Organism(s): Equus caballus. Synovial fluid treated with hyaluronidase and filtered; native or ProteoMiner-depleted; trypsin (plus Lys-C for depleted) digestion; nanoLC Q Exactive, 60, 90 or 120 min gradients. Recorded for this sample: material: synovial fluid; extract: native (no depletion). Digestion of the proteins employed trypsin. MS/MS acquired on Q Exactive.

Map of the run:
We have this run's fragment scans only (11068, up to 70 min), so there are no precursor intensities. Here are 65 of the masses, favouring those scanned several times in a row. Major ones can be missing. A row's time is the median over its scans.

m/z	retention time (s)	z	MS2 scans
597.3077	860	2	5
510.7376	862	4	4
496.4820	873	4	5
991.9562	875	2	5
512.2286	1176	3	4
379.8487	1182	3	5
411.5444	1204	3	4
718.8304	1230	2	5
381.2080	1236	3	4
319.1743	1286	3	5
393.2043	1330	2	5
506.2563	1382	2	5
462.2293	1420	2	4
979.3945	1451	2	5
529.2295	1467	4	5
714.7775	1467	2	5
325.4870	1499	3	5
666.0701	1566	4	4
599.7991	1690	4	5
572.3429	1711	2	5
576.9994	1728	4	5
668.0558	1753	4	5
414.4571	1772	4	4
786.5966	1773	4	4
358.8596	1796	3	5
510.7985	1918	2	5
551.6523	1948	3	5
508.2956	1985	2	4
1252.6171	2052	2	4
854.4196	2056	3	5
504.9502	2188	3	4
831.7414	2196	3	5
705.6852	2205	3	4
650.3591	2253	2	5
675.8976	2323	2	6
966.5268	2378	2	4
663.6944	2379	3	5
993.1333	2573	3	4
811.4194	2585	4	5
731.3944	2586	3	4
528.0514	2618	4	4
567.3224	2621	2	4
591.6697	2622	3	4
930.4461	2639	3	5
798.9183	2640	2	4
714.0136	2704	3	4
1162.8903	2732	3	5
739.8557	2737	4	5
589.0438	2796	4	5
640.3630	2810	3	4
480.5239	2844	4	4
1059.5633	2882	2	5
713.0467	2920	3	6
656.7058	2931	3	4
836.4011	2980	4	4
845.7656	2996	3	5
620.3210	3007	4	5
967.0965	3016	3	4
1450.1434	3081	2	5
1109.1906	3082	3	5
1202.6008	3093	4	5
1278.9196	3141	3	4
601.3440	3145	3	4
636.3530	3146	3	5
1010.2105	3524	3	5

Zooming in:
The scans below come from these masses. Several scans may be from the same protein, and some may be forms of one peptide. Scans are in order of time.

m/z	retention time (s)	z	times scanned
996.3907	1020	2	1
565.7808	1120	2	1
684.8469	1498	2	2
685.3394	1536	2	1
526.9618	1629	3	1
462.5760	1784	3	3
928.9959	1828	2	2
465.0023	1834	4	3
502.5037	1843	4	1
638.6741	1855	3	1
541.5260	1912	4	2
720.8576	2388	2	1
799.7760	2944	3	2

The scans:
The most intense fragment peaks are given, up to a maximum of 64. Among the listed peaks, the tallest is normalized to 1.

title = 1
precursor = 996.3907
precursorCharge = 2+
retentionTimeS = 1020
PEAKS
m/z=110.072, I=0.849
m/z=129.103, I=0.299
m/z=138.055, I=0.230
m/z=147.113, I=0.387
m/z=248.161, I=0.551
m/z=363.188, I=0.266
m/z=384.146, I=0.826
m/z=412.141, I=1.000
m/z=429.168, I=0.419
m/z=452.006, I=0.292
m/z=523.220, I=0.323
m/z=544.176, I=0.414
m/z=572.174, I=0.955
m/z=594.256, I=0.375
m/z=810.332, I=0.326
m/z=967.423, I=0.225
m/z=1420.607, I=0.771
ID: C[Carbamidomethyl]GGHC[Carbamidomethyl]PGQAQESEAC[Carbamidomethyl]DTK
Assignment confidence: 90%
Could also be: none
Source protein: Complement factor properdin (CFP, F6SP74)
Interpreted peaks:
y(1)+ 147.113
y(2)+ 248.161
y(3)+ 363.188
y(4)+ 523.220
y(5)+ 594.256
y(7)+ 810.332
y(13)+ 1420.607
b(4)+ 412.141
b(5)+ 572.174
y(1)-H2O+ 129.103
a(4)+ 384.146
a(5)+ 544.176
imm. H 110.072

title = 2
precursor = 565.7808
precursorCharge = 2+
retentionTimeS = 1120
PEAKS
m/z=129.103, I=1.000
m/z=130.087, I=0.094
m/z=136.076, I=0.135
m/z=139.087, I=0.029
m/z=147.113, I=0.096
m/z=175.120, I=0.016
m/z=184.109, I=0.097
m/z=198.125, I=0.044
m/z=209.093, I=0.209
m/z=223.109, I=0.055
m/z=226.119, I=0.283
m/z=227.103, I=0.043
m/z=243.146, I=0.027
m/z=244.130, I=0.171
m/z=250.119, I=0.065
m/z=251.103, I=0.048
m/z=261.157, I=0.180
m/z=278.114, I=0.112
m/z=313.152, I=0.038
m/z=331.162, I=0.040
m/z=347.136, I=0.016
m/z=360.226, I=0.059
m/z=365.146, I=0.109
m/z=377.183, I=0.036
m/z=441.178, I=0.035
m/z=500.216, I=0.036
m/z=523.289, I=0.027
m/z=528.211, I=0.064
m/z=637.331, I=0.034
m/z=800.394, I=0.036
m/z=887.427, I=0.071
ID: DKSYNYVNK
Assignment confidence: 99%
Could also be: none
Source protein: NPC intracellular cholesterol transporter 2 (NPC2, F7CIW5)
Interpreted peaks:
y(1)+ 147.113
y(2)+ 261.157
y(3)+ 360.226
y(4)+ 523.289
y(5)+ 637.331
y(6)+ 800.394
y(7)+ 887.427
b(2)+ 244.130
b(3)+ 331.162
y(1)-H2O+ 129.103
y(1)-NH3+ 130.087
y(2)-H2O+ 243.146
b(2)-H2O+ 226.119
b(2)-NH3+ 227.103
b(3)-H2O+ 313.152
int(SYN-H2O) 347.136
int(SYN) 365.146
int(NYV) 377.183
int(YNY) 441.178
int(SYNY) 528.211
imm. Y 136.076

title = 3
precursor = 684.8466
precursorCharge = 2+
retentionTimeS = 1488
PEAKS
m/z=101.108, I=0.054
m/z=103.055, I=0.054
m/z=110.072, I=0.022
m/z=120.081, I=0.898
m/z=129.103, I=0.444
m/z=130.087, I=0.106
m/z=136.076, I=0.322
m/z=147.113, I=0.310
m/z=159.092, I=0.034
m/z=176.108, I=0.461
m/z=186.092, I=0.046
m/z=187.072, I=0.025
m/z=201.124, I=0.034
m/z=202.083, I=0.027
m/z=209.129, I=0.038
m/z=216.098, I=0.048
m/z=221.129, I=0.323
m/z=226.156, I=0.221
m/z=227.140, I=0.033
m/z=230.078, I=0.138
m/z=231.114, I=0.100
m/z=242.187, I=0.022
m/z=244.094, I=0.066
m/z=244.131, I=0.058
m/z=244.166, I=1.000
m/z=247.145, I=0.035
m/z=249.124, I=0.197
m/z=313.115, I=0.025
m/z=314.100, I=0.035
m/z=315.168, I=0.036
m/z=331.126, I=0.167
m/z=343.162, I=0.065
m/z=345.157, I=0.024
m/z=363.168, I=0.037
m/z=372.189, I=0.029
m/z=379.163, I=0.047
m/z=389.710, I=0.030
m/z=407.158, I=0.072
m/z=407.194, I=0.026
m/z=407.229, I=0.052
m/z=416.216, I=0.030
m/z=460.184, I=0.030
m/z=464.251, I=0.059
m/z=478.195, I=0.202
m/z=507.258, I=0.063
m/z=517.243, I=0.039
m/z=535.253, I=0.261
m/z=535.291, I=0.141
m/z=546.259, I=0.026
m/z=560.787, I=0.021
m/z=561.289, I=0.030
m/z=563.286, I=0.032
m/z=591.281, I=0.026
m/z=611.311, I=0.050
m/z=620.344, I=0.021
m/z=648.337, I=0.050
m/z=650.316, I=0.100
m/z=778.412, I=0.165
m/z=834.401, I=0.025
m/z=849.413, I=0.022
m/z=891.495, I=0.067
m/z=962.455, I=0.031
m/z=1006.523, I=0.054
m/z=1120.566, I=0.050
ID: FTNDIKDAGYPK
Assignment confidence: 99%
Could also be: none
Source protein: SMB domain-containing protein (F6VTD3)
Interpreted peaks:
y(1)+ 147.113
y(2)+ 244.166
y(3)+ 407.229
y(4)+ 464.251
y(5)+ 535.291
y(6)+ 650.316
y(7)+ 778.412
y(7)++ 389.710
y(8)+ 891.495
y(9)+ 1006.523
y(10)+ 1120.566
y(10)++ 560.787
y(11)++ 611.311
b(2)+ 249.124
b(3)+ 363.168
b(4)+ 478.195
b(5)+ 591.281
b(7)+ 834.401
b(9)+ 962.455
y(1)-H2O+ 129.103
y(1)-NH3+ 130.087
y(2)-H2O+ 226.156
y(2)-NH3+ 227.140
b(2)-H2O+ 231.114
b(3)-H2O+ 345.157
b(4)-H2O+ 460.184
a(2)+ 221.129
a(5)+ 563.286
int(DA) 187.072
int(ND-CO) 202.083
int(TN) 216.098
int(ND) 230.078
int(IK) 242.187
int(DAG) 244.094
int(KD) 244.131
int(TND-H2O) 313.115
int(KDA) 315.168
int(TND) 331.126
int(NDI) 343.162
int(KDAG) 372.189
int(DAGY) 407.158
imm. K 101.108
imm. F 120.081
imm. Y 136.076

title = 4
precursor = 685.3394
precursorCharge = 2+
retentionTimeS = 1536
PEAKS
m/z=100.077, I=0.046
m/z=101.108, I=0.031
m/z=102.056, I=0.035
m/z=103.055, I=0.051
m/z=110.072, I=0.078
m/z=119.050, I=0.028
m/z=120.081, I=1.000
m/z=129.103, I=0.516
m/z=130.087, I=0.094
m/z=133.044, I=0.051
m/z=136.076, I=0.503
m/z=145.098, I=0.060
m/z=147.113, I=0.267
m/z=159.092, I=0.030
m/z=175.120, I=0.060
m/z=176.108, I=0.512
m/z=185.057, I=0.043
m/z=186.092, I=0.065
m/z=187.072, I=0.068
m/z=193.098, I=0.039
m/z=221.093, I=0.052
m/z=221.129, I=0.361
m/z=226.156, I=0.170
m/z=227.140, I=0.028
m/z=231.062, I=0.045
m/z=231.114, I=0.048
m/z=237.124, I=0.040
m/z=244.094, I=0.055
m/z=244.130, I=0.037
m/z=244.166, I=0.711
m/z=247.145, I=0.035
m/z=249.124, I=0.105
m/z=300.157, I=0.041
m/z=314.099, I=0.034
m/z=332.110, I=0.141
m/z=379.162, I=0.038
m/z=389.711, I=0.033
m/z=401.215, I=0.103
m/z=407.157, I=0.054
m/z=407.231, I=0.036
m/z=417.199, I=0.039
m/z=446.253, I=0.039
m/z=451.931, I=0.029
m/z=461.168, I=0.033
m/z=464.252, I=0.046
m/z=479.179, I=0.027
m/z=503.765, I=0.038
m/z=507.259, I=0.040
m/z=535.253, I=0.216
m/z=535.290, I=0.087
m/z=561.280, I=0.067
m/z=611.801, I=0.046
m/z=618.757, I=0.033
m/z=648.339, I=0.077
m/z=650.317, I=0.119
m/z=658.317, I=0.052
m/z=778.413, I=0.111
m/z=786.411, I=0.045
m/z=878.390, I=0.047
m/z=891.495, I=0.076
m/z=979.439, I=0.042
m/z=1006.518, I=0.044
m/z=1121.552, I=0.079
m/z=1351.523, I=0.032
Against scan 3, this peptide measures about 0.99 Da heavier. Shared peaks include scan 3's y(3)+, y(4)+, y(5)+, y(6)+, y(7)+, y(7)++, y(8)+ and y(9)+. Moved by the same mass, divided by the ion's charge: that scan's b(4)+ to 479.179, y(10)+ to 1121.552, y(10)++ to 561.280, y(11)++ to 611.801.
ID: FTN[Deamidated]DIKDAGYPK
Assignment confidence: 99%
Could also be: none
Source protein: SMB domain-containing protein (F6VTD3)
Interpreted peaks:
y(1)+ 147.113
y(2)+ 244.166
y(3)+ 407.231
y(4)+ 464.252
y(5)+ 535.290
y(6)+ 650.317
y(7)+ 778.413
y(7)++ 389.711
y(8)+ 891.495
y(8)++ 446.253
y(9)+ 1006.518
y(9)++ 503.765
y(10)+ 1121.552
y(10)++ 561.280
y(11)++ 611.801
b(2)+ 249.124
b(4)+ 479.179
y(1)-H2O+ 129.103
y(1)-NH3+ 130.087
y(2)-H2O+ 226.156
y(2)-NH3+ 227.140
b(2)-H2O+ 231.114
b(4)-H2O+ 461.168
a(2)+ 221.129
int(DA) 187.072
int(GY-CO) 193.098
int(GY) 221.093
int(N[Deamidated]D) 231.062
int(DAG) 244.094
int(KD) 244.130
int(TN[Deamidated]D-H2O) 314.099
int(TN[Deamidated]D) 332.110
int(DAGY) 407.157
imm. K 101.108
imm. F 120.081
imm. Y 136.076

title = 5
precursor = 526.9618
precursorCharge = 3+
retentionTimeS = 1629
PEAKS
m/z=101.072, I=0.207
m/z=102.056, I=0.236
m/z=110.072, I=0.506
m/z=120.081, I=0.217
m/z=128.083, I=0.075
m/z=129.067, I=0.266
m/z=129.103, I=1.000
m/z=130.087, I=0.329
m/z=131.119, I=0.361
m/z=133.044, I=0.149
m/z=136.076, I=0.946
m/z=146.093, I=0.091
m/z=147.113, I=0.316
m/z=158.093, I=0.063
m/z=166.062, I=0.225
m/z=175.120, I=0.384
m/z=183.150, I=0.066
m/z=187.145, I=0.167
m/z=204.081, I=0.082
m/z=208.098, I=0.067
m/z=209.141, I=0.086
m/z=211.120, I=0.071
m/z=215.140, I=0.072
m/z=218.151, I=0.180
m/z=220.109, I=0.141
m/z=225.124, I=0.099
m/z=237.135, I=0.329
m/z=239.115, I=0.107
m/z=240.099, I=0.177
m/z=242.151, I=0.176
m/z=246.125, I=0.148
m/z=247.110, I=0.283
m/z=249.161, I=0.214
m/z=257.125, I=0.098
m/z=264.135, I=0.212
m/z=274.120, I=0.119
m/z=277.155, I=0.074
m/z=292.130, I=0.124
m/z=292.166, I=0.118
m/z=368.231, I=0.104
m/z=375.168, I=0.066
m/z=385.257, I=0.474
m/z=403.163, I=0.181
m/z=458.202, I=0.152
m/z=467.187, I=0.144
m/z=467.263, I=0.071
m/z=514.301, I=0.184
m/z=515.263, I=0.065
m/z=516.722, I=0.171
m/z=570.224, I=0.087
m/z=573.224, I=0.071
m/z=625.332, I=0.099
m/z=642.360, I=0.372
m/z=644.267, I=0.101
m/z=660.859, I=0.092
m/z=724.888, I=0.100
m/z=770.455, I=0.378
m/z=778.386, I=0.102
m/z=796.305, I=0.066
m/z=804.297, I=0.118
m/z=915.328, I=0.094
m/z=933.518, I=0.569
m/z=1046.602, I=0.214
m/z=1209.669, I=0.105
ID: IQQYIYKQEPIR
Assignment confidence: 99%
Could also be: none
Source protein: SMB domain-containing protein (F6VTD3)
Interpreted peaks:
y(1)+ 175.120
y(3)+ 385.257
y(4)+ 514.301
y(5)+ 642.360
y(6)+ 770.455
y(7)+ 933.518
y(7)++ 467.263
y(8)+ 1046.602
y(9)+ 1209.669
b(2)+ 242.151
y(1)-NH3+ 158.093
y(3)-NH3+ 368.231
y(5)-NH3+ 625.332
y(10)-NH3++ 660.859
y(11)-NH3++ 724.888
b(2)-NH3+ 225.124
b(4)-H2O+ 515.263
imm. Q 101.072
imm. E 102.056
imm. Y 136.076

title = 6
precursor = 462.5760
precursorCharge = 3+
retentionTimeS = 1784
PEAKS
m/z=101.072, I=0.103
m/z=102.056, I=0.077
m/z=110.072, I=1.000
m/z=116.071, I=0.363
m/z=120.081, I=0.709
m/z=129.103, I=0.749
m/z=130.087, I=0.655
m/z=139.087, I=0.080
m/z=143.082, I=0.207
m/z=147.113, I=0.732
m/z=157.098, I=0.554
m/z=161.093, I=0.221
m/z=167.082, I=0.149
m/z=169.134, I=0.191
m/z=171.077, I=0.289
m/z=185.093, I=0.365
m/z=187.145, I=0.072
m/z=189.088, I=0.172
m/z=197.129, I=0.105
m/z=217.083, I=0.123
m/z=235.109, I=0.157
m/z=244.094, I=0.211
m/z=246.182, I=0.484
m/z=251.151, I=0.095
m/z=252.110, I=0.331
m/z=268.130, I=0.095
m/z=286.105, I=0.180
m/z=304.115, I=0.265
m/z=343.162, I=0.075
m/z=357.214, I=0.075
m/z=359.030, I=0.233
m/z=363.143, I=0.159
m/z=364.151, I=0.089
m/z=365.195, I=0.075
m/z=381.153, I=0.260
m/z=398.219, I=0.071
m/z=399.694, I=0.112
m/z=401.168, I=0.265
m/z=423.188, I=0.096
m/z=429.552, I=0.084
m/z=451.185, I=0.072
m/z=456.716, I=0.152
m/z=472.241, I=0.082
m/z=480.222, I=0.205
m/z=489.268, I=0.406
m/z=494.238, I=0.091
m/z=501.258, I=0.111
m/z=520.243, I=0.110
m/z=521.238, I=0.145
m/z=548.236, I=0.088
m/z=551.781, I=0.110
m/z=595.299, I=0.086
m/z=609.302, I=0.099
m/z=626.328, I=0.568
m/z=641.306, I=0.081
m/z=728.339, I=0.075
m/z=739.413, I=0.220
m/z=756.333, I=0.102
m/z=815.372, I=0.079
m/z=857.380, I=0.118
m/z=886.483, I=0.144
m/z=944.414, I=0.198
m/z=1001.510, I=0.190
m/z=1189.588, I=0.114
ID: VPSTDFLHNEVK
Assignment confidence: 99%
Could also be: none
Source protein: SMB domain-containing protein (F6VTD3)
Interpreted peaks:
y(1)+ 147.113
y(2)+ 246.182
y(4)+ 489.268
y(5)+ 626.328
y(6)+ 739.413
y(7)+ 886.483
y(8)+ 1001.510
y(8)++ 501.258
y(9)++ 551.781
y(10)+ 1189.588
y(10)++ 595.299
y(11)+++ 429.552
b(2)+ 197.129
y(1)-H2O+ 129.103
y(1)-NH3+ 130.087
y(3)-H2O+ 357.214
y(4)-NH3+ 472.241
y(5)-NH3+ 609.302
a(2)+ 169.134
int(PS-CO) 157.098
int(ST-CO) 161.093
int(PS-H2O) 167.082
int(ST-H2O) 171.077
int(PS) 185.093
int(ST) 189.088
int(TD) 217.083
int(NE) 244.094
int(LH) 251.151
int(HN) 252.110
int(STD-H2O) 286.105
int(STD) 304.115
int(NEV) 343.162
int(HNE-H2O) 363.143
int(TDF) 364.151
int(LHN) 365.195
int(HNE) 381.153
int(FLH) 398.219
int(PSTD) 401.168
int(STDF) 451.185
int(HNEV) 480.222
int(LHNE) 494.238
int(PSTDF) 548.236
imm. E 102.056
imm. H 110.072
imm. F 120.081

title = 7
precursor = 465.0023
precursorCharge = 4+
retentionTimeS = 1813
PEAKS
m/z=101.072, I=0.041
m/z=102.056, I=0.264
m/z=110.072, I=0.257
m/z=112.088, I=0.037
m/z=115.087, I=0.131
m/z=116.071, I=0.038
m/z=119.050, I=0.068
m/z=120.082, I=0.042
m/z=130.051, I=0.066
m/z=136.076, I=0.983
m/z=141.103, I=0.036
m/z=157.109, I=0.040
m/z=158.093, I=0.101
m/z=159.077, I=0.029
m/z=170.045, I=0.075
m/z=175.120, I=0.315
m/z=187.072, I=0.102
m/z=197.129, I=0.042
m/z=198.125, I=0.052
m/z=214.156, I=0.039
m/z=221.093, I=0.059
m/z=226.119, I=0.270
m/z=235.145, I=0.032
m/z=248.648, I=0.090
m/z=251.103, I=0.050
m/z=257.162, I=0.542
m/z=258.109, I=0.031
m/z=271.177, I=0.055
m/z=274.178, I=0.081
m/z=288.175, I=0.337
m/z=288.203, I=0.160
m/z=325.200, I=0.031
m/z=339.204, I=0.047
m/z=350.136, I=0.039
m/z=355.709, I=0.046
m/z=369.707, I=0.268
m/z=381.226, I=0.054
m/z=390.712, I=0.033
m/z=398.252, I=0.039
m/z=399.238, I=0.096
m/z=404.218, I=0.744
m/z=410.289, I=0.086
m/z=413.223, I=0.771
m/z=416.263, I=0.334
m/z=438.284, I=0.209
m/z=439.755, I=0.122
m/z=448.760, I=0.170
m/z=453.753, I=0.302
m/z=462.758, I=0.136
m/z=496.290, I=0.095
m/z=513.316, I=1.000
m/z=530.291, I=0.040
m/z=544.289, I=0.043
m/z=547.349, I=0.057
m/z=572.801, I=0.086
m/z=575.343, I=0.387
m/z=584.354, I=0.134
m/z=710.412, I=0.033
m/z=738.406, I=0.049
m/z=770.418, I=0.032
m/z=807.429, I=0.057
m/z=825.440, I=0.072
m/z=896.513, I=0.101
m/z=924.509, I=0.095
ID: RPAIHYSVYGEAPQIR
Assignment confidence: 99%
Could also be: none
Source protein: SMB domain-containing protein (F6VTD3)
Interpreted peaks:
y(1)+ 175.120
y(2)+ 288.203
y(3)+ 416.263
y(4)+ 513.316
y(4)++ 257.162
y(5)+ 584.354
y(7)+ 770.418
b(3)+ 325.200
b(4)+ 438.284
b(5)+ 575.343
b(5)++ 288.175
b(6)+ 738.406
b(6)++ 369.707
b(7)+ 825.440
b(7)++ 413.223
b(8)+ 924.509
b(8)++ 462.758
b(9)++ 544.289
b(10)++ 572.801
y(1)-H2O+ 157.109
y(1)-NH3+ 158.093
y(2)-NH3+ 271.177
y(3)-H2O+ 398.252
y(3)-NH3+ 399.238
y(4)-NH3+ 496.290
y(4)-NH3++ 248.648
b(7)-H2O+ 807.429
b(7)-H2O++ 404.218
b(8)-H2O++ 453.753
a(4)+ 410.289
a(5)+ 547.349
a(6)+ 710.412
a(8)+ 896.513
int(GE-CO) 159.077
int(GE) 187.072
int(PQ-CO) 198.125
int(YG) 221.093
int(PQ) 226.119
int(YS) 251.103
int(GEA) 258.109
int(PQI) 339.204
int(YGE) 350.136
imm. Q 101.072
imm. E 102.056
imm. H 110.072
imm. R-NH3 112.088
imm. Y 136.076

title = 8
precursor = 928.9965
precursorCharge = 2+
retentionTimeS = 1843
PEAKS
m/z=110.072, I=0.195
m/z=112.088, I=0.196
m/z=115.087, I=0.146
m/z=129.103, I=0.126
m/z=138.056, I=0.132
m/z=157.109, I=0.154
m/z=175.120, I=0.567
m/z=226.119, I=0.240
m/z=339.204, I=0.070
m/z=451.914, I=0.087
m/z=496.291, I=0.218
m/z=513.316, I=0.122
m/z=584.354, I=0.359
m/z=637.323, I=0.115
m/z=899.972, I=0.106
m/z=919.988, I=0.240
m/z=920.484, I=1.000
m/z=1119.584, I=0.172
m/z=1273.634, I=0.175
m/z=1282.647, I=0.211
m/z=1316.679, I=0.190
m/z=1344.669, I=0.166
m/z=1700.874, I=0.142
The same neutral mass as scan 7, in a different charge state. Recurring here: that scan's y(1)+, y(4)+ and y(5)+.
ID: RPAIHYSVYGEAPQIR
Assignment confidence: 90%
Could also be: none
Source protein: SMB domain-containing protein (F6VTD3)
Interpreted peaks:
y(1)+ 175.120
y(4)+ 513.316
y(5)+ 584.354
y(10)+ 1119.584
y(11)+ 1282.647
y(15)+ 1700.874
b(11)+ 1273.634
b(11)++ 637.323
b(12)+ 1344.669
y(1)-H2O+ 157.109
y(4)-NH3+ 496.291
a(12)+ 1316.679
precursor-H2O++ 919.988
precursor-NH3++ 920.484
int(PQ) 226.119
int(PQI) 339.204
imm. H 110.072
imm. R-NH3 112.088

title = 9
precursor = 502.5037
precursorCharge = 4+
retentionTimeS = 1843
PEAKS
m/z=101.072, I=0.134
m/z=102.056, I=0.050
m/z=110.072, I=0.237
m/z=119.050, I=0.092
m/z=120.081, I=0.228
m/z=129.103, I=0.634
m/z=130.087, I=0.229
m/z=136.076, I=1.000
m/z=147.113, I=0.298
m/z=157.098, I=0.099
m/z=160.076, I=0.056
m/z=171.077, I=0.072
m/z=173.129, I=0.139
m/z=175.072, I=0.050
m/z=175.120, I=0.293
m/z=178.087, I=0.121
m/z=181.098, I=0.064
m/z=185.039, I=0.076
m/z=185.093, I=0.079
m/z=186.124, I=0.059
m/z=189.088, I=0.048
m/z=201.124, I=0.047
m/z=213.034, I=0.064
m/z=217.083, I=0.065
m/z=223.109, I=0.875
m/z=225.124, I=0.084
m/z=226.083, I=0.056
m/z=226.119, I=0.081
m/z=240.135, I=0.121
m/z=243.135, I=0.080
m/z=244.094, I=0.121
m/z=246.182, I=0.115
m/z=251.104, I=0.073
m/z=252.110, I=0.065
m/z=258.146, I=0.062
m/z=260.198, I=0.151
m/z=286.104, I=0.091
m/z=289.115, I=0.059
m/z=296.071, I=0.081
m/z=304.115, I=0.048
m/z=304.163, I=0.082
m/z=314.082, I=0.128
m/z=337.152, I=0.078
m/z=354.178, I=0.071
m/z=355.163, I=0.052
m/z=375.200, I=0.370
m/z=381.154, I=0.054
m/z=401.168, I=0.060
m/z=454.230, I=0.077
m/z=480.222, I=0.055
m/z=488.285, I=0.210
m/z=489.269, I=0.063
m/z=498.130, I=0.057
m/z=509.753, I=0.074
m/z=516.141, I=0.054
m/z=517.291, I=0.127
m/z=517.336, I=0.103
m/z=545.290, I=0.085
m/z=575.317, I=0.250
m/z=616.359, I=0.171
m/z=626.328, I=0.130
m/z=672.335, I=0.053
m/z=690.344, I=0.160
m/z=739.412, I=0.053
Compared with scan 6, the neutral mass is about 621.28 Da heavier. Shared peaks include scan 6's y(1)+, y(2)+, y(4)+, y(5)+ and y(6)+.
ID: SYQDKVPSTDFLHNEVK
Assignment confidence: 90%
Could also be: none
Source protein: SMB domain-containing protein (F6VTD3)
Interpreted peaks:
y(1)+ 147.113
y(2)+ 246.182
y(4)+ 489.269
y(5)+ 626.328
y(6)+ 739.412
b(2)+ 251.104
y(1)-H2O+ 129.103
y(1)-NH3+ 130.087
a(2)+ 223.109
int(STD-H2O) 286.104
int(STD) 304.115
int(HNE) 381.154
int(PSTD) 401.168
int(HNEV) 480.222
imm. Q 101.072
imm. E 102.056
imm. H 110.072
imm. F 120.081
imm. Y 136.076

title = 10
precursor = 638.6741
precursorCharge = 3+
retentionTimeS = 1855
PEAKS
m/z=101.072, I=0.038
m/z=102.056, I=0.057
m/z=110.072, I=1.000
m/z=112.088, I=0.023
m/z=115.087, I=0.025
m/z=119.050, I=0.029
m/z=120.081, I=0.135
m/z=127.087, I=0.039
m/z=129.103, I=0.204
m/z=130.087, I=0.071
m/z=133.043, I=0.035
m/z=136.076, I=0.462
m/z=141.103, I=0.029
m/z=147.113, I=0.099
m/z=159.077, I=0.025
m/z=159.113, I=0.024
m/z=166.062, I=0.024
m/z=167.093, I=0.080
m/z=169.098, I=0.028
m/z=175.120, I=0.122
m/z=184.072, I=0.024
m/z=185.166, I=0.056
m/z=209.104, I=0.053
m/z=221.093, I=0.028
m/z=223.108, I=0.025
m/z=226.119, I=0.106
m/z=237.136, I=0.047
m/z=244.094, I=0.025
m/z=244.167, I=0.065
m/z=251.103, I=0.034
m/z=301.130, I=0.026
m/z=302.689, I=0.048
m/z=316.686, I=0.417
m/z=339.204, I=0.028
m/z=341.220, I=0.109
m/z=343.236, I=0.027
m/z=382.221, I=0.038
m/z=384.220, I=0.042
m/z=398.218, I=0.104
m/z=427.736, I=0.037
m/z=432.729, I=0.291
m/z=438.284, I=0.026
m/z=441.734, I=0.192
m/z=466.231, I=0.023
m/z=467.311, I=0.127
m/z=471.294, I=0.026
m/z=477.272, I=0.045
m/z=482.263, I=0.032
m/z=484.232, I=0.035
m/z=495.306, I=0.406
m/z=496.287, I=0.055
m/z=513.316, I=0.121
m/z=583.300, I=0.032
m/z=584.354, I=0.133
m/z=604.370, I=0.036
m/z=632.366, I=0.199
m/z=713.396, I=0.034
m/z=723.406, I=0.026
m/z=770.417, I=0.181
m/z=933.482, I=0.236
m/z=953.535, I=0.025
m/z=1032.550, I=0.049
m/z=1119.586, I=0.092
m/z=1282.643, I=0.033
Relative to scan 7, this peptide measures about 57.02 Da heavier. Recurring here: scan 7's y(1)+, y(4)+, y(5)+ and y(7)+. Shifted by that mass, divided by the ion's charge: scan 7's b(3)+ to 382.221, b(4)+ to 495.306, b(5)+ to 632.366, b(5)++ to 316.686, b(6)++ to 398.218.
ID: [Carbamidomethyl]-RPAIHYSVYGEAPQIR
Assignment confidence: 60%
Could also be: RPAIH[Carbamidomethyl]YSVYGEAPQIR - 5%
The doubt is over which residue is modified.
Source protein: SMB domain-containing protein (F6VTD3), if the peptide is right
Interpreted peaks for the first candidate:
y(1)+ 175.120
y(4)+ 513.316
y(5)+ 584.354
y(6)+ 713.396
y(7)+ 770.417
y(8)+ 933.482
y(9)+ 1032.550
y(10)+ 1119.586
y(11)+ 1282.643
b(3)+ 382.221
b(4)+ 495.306
b(5)+ 632.366
b(5)++ 316.686
b(6)++ 398.218
b(7)++ 441.734
y(4)-NH3+ 496.287
b(7)-H2O++ 432.729
b(8)-H2O++ 482.263
a(4)+ 467.311
a(5)+ 604.370
int(PA-CO) 141.103
int(PA) 169.098
int(YG) 221.093
int(YS-CO) 223.108
int(PQ) 226.119
int(YS) 251.103
int(HY) 301.130
int(PQI) 339.204
imm. Q 101.072
imm. E 102.056
imm. H 110.072
imm. R-NH3 112.088
imm. Y 136.076

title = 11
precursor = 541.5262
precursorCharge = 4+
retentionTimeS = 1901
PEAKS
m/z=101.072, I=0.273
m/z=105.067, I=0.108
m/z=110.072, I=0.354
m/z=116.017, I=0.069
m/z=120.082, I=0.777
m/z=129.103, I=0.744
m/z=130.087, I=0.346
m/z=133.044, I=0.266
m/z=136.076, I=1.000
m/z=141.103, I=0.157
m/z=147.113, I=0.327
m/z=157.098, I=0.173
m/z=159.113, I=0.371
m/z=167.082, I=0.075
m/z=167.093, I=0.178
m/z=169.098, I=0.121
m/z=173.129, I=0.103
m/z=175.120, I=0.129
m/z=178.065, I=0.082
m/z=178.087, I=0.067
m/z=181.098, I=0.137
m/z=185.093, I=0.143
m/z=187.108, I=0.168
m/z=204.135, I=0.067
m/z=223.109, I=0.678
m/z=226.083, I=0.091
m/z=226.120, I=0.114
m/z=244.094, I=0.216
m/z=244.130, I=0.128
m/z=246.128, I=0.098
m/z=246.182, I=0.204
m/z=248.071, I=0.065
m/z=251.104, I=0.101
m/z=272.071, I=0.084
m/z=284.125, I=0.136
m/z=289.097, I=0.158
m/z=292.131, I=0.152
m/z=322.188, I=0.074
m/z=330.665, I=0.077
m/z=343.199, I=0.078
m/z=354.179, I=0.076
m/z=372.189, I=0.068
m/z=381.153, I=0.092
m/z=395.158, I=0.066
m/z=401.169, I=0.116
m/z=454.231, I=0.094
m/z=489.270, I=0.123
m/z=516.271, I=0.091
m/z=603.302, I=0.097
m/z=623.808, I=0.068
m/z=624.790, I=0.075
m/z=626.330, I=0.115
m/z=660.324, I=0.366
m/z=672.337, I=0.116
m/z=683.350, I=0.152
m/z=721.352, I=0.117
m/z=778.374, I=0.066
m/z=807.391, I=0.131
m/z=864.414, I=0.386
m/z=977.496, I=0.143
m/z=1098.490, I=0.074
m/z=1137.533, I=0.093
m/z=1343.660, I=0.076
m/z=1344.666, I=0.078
ID: VSYQDKVPSTDFLH[Carbamidomethyl]NEVK
Assignment confidence: 35%
Could also be: none
Source protein: SMB domain-containing protein (F6VTD3), if the peptide is right
Interpreted peaks:
y(1)+ 147.113
y(2)+ 246.182
y(4)+ 489.270
y(5)+ 683.350
y(10)++ 623.808
y(11)+ 1343.660
y(11)++ 672.337
y(15)++++ 454.231
b(2)+ 187.108
b(6)+ 721.352
y(1)-H2O+ 129.103
y(1)-NH3+ 130.087
b(2)-H2O+ 169.098
a(2)+ 159.113
int(DKV) 343.199
int(QDK) 372.189
int(PSTD) 401.169
imm. Q 101.072
imm. H 110.072
imm. F 120.082
imm. Y 136.076
y(11)+ iso1 1344.666

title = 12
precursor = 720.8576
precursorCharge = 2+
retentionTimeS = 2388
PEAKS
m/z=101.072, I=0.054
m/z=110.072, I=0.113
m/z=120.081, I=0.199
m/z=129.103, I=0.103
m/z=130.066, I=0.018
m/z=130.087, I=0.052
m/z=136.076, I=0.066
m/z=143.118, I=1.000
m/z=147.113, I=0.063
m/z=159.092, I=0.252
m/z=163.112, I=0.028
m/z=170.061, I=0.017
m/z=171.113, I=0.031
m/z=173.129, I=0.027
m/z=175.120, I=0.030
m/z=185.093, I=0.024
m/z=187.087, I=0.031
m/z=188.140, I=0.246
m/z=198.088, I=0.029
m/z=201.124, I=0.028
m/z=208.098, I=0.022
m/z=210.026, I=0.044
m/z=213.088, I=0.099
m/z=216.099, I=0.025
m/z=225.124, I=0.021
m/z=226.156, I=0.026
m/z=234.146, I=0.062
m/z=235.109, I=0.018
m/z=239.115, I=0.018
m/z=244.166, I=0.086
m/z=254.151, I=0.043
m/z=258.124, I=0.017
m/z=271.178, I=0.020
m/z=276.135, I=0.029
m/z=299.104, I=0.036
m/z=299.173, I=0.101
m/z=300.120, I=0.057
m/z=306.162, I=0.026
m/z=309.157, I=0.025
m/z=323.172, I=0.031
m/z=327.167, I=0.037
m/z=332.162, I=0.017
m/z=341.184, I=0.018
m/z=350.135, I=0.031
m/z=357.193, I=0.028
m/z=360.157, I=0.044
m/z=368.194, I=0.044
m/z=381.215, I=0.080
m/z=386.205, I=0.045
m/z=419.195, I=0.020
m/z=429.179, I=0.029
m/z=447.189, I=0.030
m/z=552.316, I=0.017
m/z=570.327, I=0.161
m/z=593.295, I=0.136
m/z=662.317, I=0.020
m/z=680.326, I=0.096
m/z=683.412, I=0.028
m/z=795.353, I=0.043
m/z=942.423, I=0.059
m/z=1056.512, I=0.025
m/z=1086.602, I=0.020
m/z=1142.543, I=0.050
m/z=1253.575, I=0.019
ID: [Carbamidomethyl]-LQSLFDSPDFSK
Assignment confidence: 90%
Could also be: none
Source protein: Serpin family F member 1 (SERPINF1, A0A9L0TIY3)
Interpreted peaks:
y(1)+ 147.113
y(2)+ 234.146
y(3)+ 381.215
y(5)+ 593.295
y(6)+ 680.326
y(7)+ 795.353
y(8)+ 942.423
y(10)+ 1142.543
b(1)+ 171.113
b(2)+ 299.173
b(3)+ 386.205
y(1)-H2O+ 129.103
y(1)-NH3+ 130.087
y(6)-H2O+ 662.317
y(11)-NH3+ 1253.575
b(3)-H2O+ 368.194
a(1)+ 143.118
a(2)+ 271.178
int(SL-CO) 173.129
int(SP) 185.093
int(QS-H2O) 198.088
int(SL) 201.124
int(PD) 213.088
int(QS) 216.099
int(FS) 235.109
int(DSP) 300.120
int(FDS) 350.135
int(PDF) 360.157
int(FDSP) 447.189
imm. Q 101.072
imm. F 120.081

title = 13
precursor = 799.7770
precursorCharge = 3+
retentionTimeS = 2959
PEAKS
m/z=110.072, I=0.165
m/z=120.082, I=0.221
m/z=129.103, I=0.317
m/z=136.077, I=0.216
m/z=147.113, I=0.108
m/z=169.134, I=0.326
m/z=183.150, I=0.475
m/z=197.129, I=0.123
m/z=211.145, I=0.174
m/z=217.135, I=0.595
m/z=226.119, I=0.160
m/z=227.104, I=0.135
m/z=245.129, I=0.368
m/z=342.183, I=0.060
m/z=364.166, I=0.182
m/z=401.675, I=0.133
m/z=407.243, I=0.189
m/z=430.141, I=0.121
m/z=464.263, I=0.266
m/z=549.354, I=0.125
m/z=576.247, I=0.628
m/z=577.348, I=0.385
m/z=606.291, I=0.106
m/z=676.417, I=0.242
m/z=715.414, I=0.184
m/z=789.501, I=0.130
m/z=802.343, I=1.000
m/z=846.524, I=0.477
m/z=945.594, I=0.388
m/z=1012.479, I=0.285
ID: AVVHGIVLGVPVPFPIPEPDGC[Carbamidomethyl]K
Assignment confidence: 99%
Could also be: none
Source protein: NPC intracellular cholesterol transporter 2 (NPC2, F7CIW5)
Interpreted peaks:
y(1)+ 147.113
y(3)+ 364.166
y(5)+ 576.247
y(7)+ 802.343
y(7)++ 401.675
y(9)+ 1012.479
b(4)+ 407.243
b(5)+ 464.263
b(6)+ 577.348
b(7)+ 676.417
b(8)+ 789.501
b(9)+ 846.524
b(10)+ 945.594
y(1)-H2O+ 129.103
a(6)+ 549.354
int(VP-CO) 169.134
int(PI-CO) 183.150
int(VP) 197.129
int(PI) 211.145
int(PF-CO) 217.135
int(PE) 227.104
int(PF) 245.129
int(PFP) 342.183
int(PDGC[Carbamidomethyl]) 430.141
imm. H 110.072
imm. F 120.082

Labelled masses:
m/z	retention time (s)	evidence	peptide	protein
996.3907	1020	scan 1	C[Carbamidomethyl]GGHC[Carbamidomethyl]PGQAQESEAC[Carbamidomethyl]DTK	CFP
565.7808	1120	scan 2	DKSYNYVNK	NPC2
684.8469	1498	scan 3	FTNDIKDAGYPK	SMB domain-containing protein (F6VTD3)
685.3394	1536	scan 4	FTN[Deamidated]DIKDAGYPK	SMB domain-containing protein (F6VTD3)
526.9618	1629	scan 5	IQQYIYKQEPIR	SMB domain-containing protein (F6VTD3)
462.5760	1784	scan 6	VPSTDFLHNEVK	SMB domain-containing protein (F6VTD3)
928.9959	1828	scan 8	RPAIHYSVYGEAPQIR	SMB domain-containing protein (F6VTD3)
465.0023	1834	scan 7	RPAIHYSVYGEAPQIR	SMB domain-containing protein (F6VTD3)
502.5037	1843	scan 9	SYQDKVPSTDFLHNEVK	SMB domain-containing protein (F6VTD3)
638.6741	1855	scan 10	[Carbamidomethyl]-RPAIHYSVYGEAPQIR (uncertain)	SMB domain-containing protein (F6VTD3), if the peptide is right
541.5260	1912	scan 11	VSYQDKVPSTDFLH[Carbamidomethyl]NEVK (only a guess)	SMB domain-containing protein (F6VTD3), if the peptide is right
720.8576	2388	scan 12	[Carbamidomethyl]-LQSLFDSPDFSK	SERPINF1
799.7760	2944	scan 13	AVVHGIVLGVPVPFPIPEPDGC[Carbamidomethyl]K	NPC2

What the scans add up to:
- Scans 2 and 13: 2 peptides of NPC intracellular cholesterol transporter 2 (NPC2, F7CIW5). These scans cover residues 72-94 and 104-112 of its 172 residues.
- Scans 3, 4, 5, 6, 7, 8 and 9: 5 peptides of SMB domain-containing protein (F6VTD3). These scans cover residues 185-196, 234-245, 251-266 and 292-308 of its 374 residues. Scans 10 and 11 may belong here too.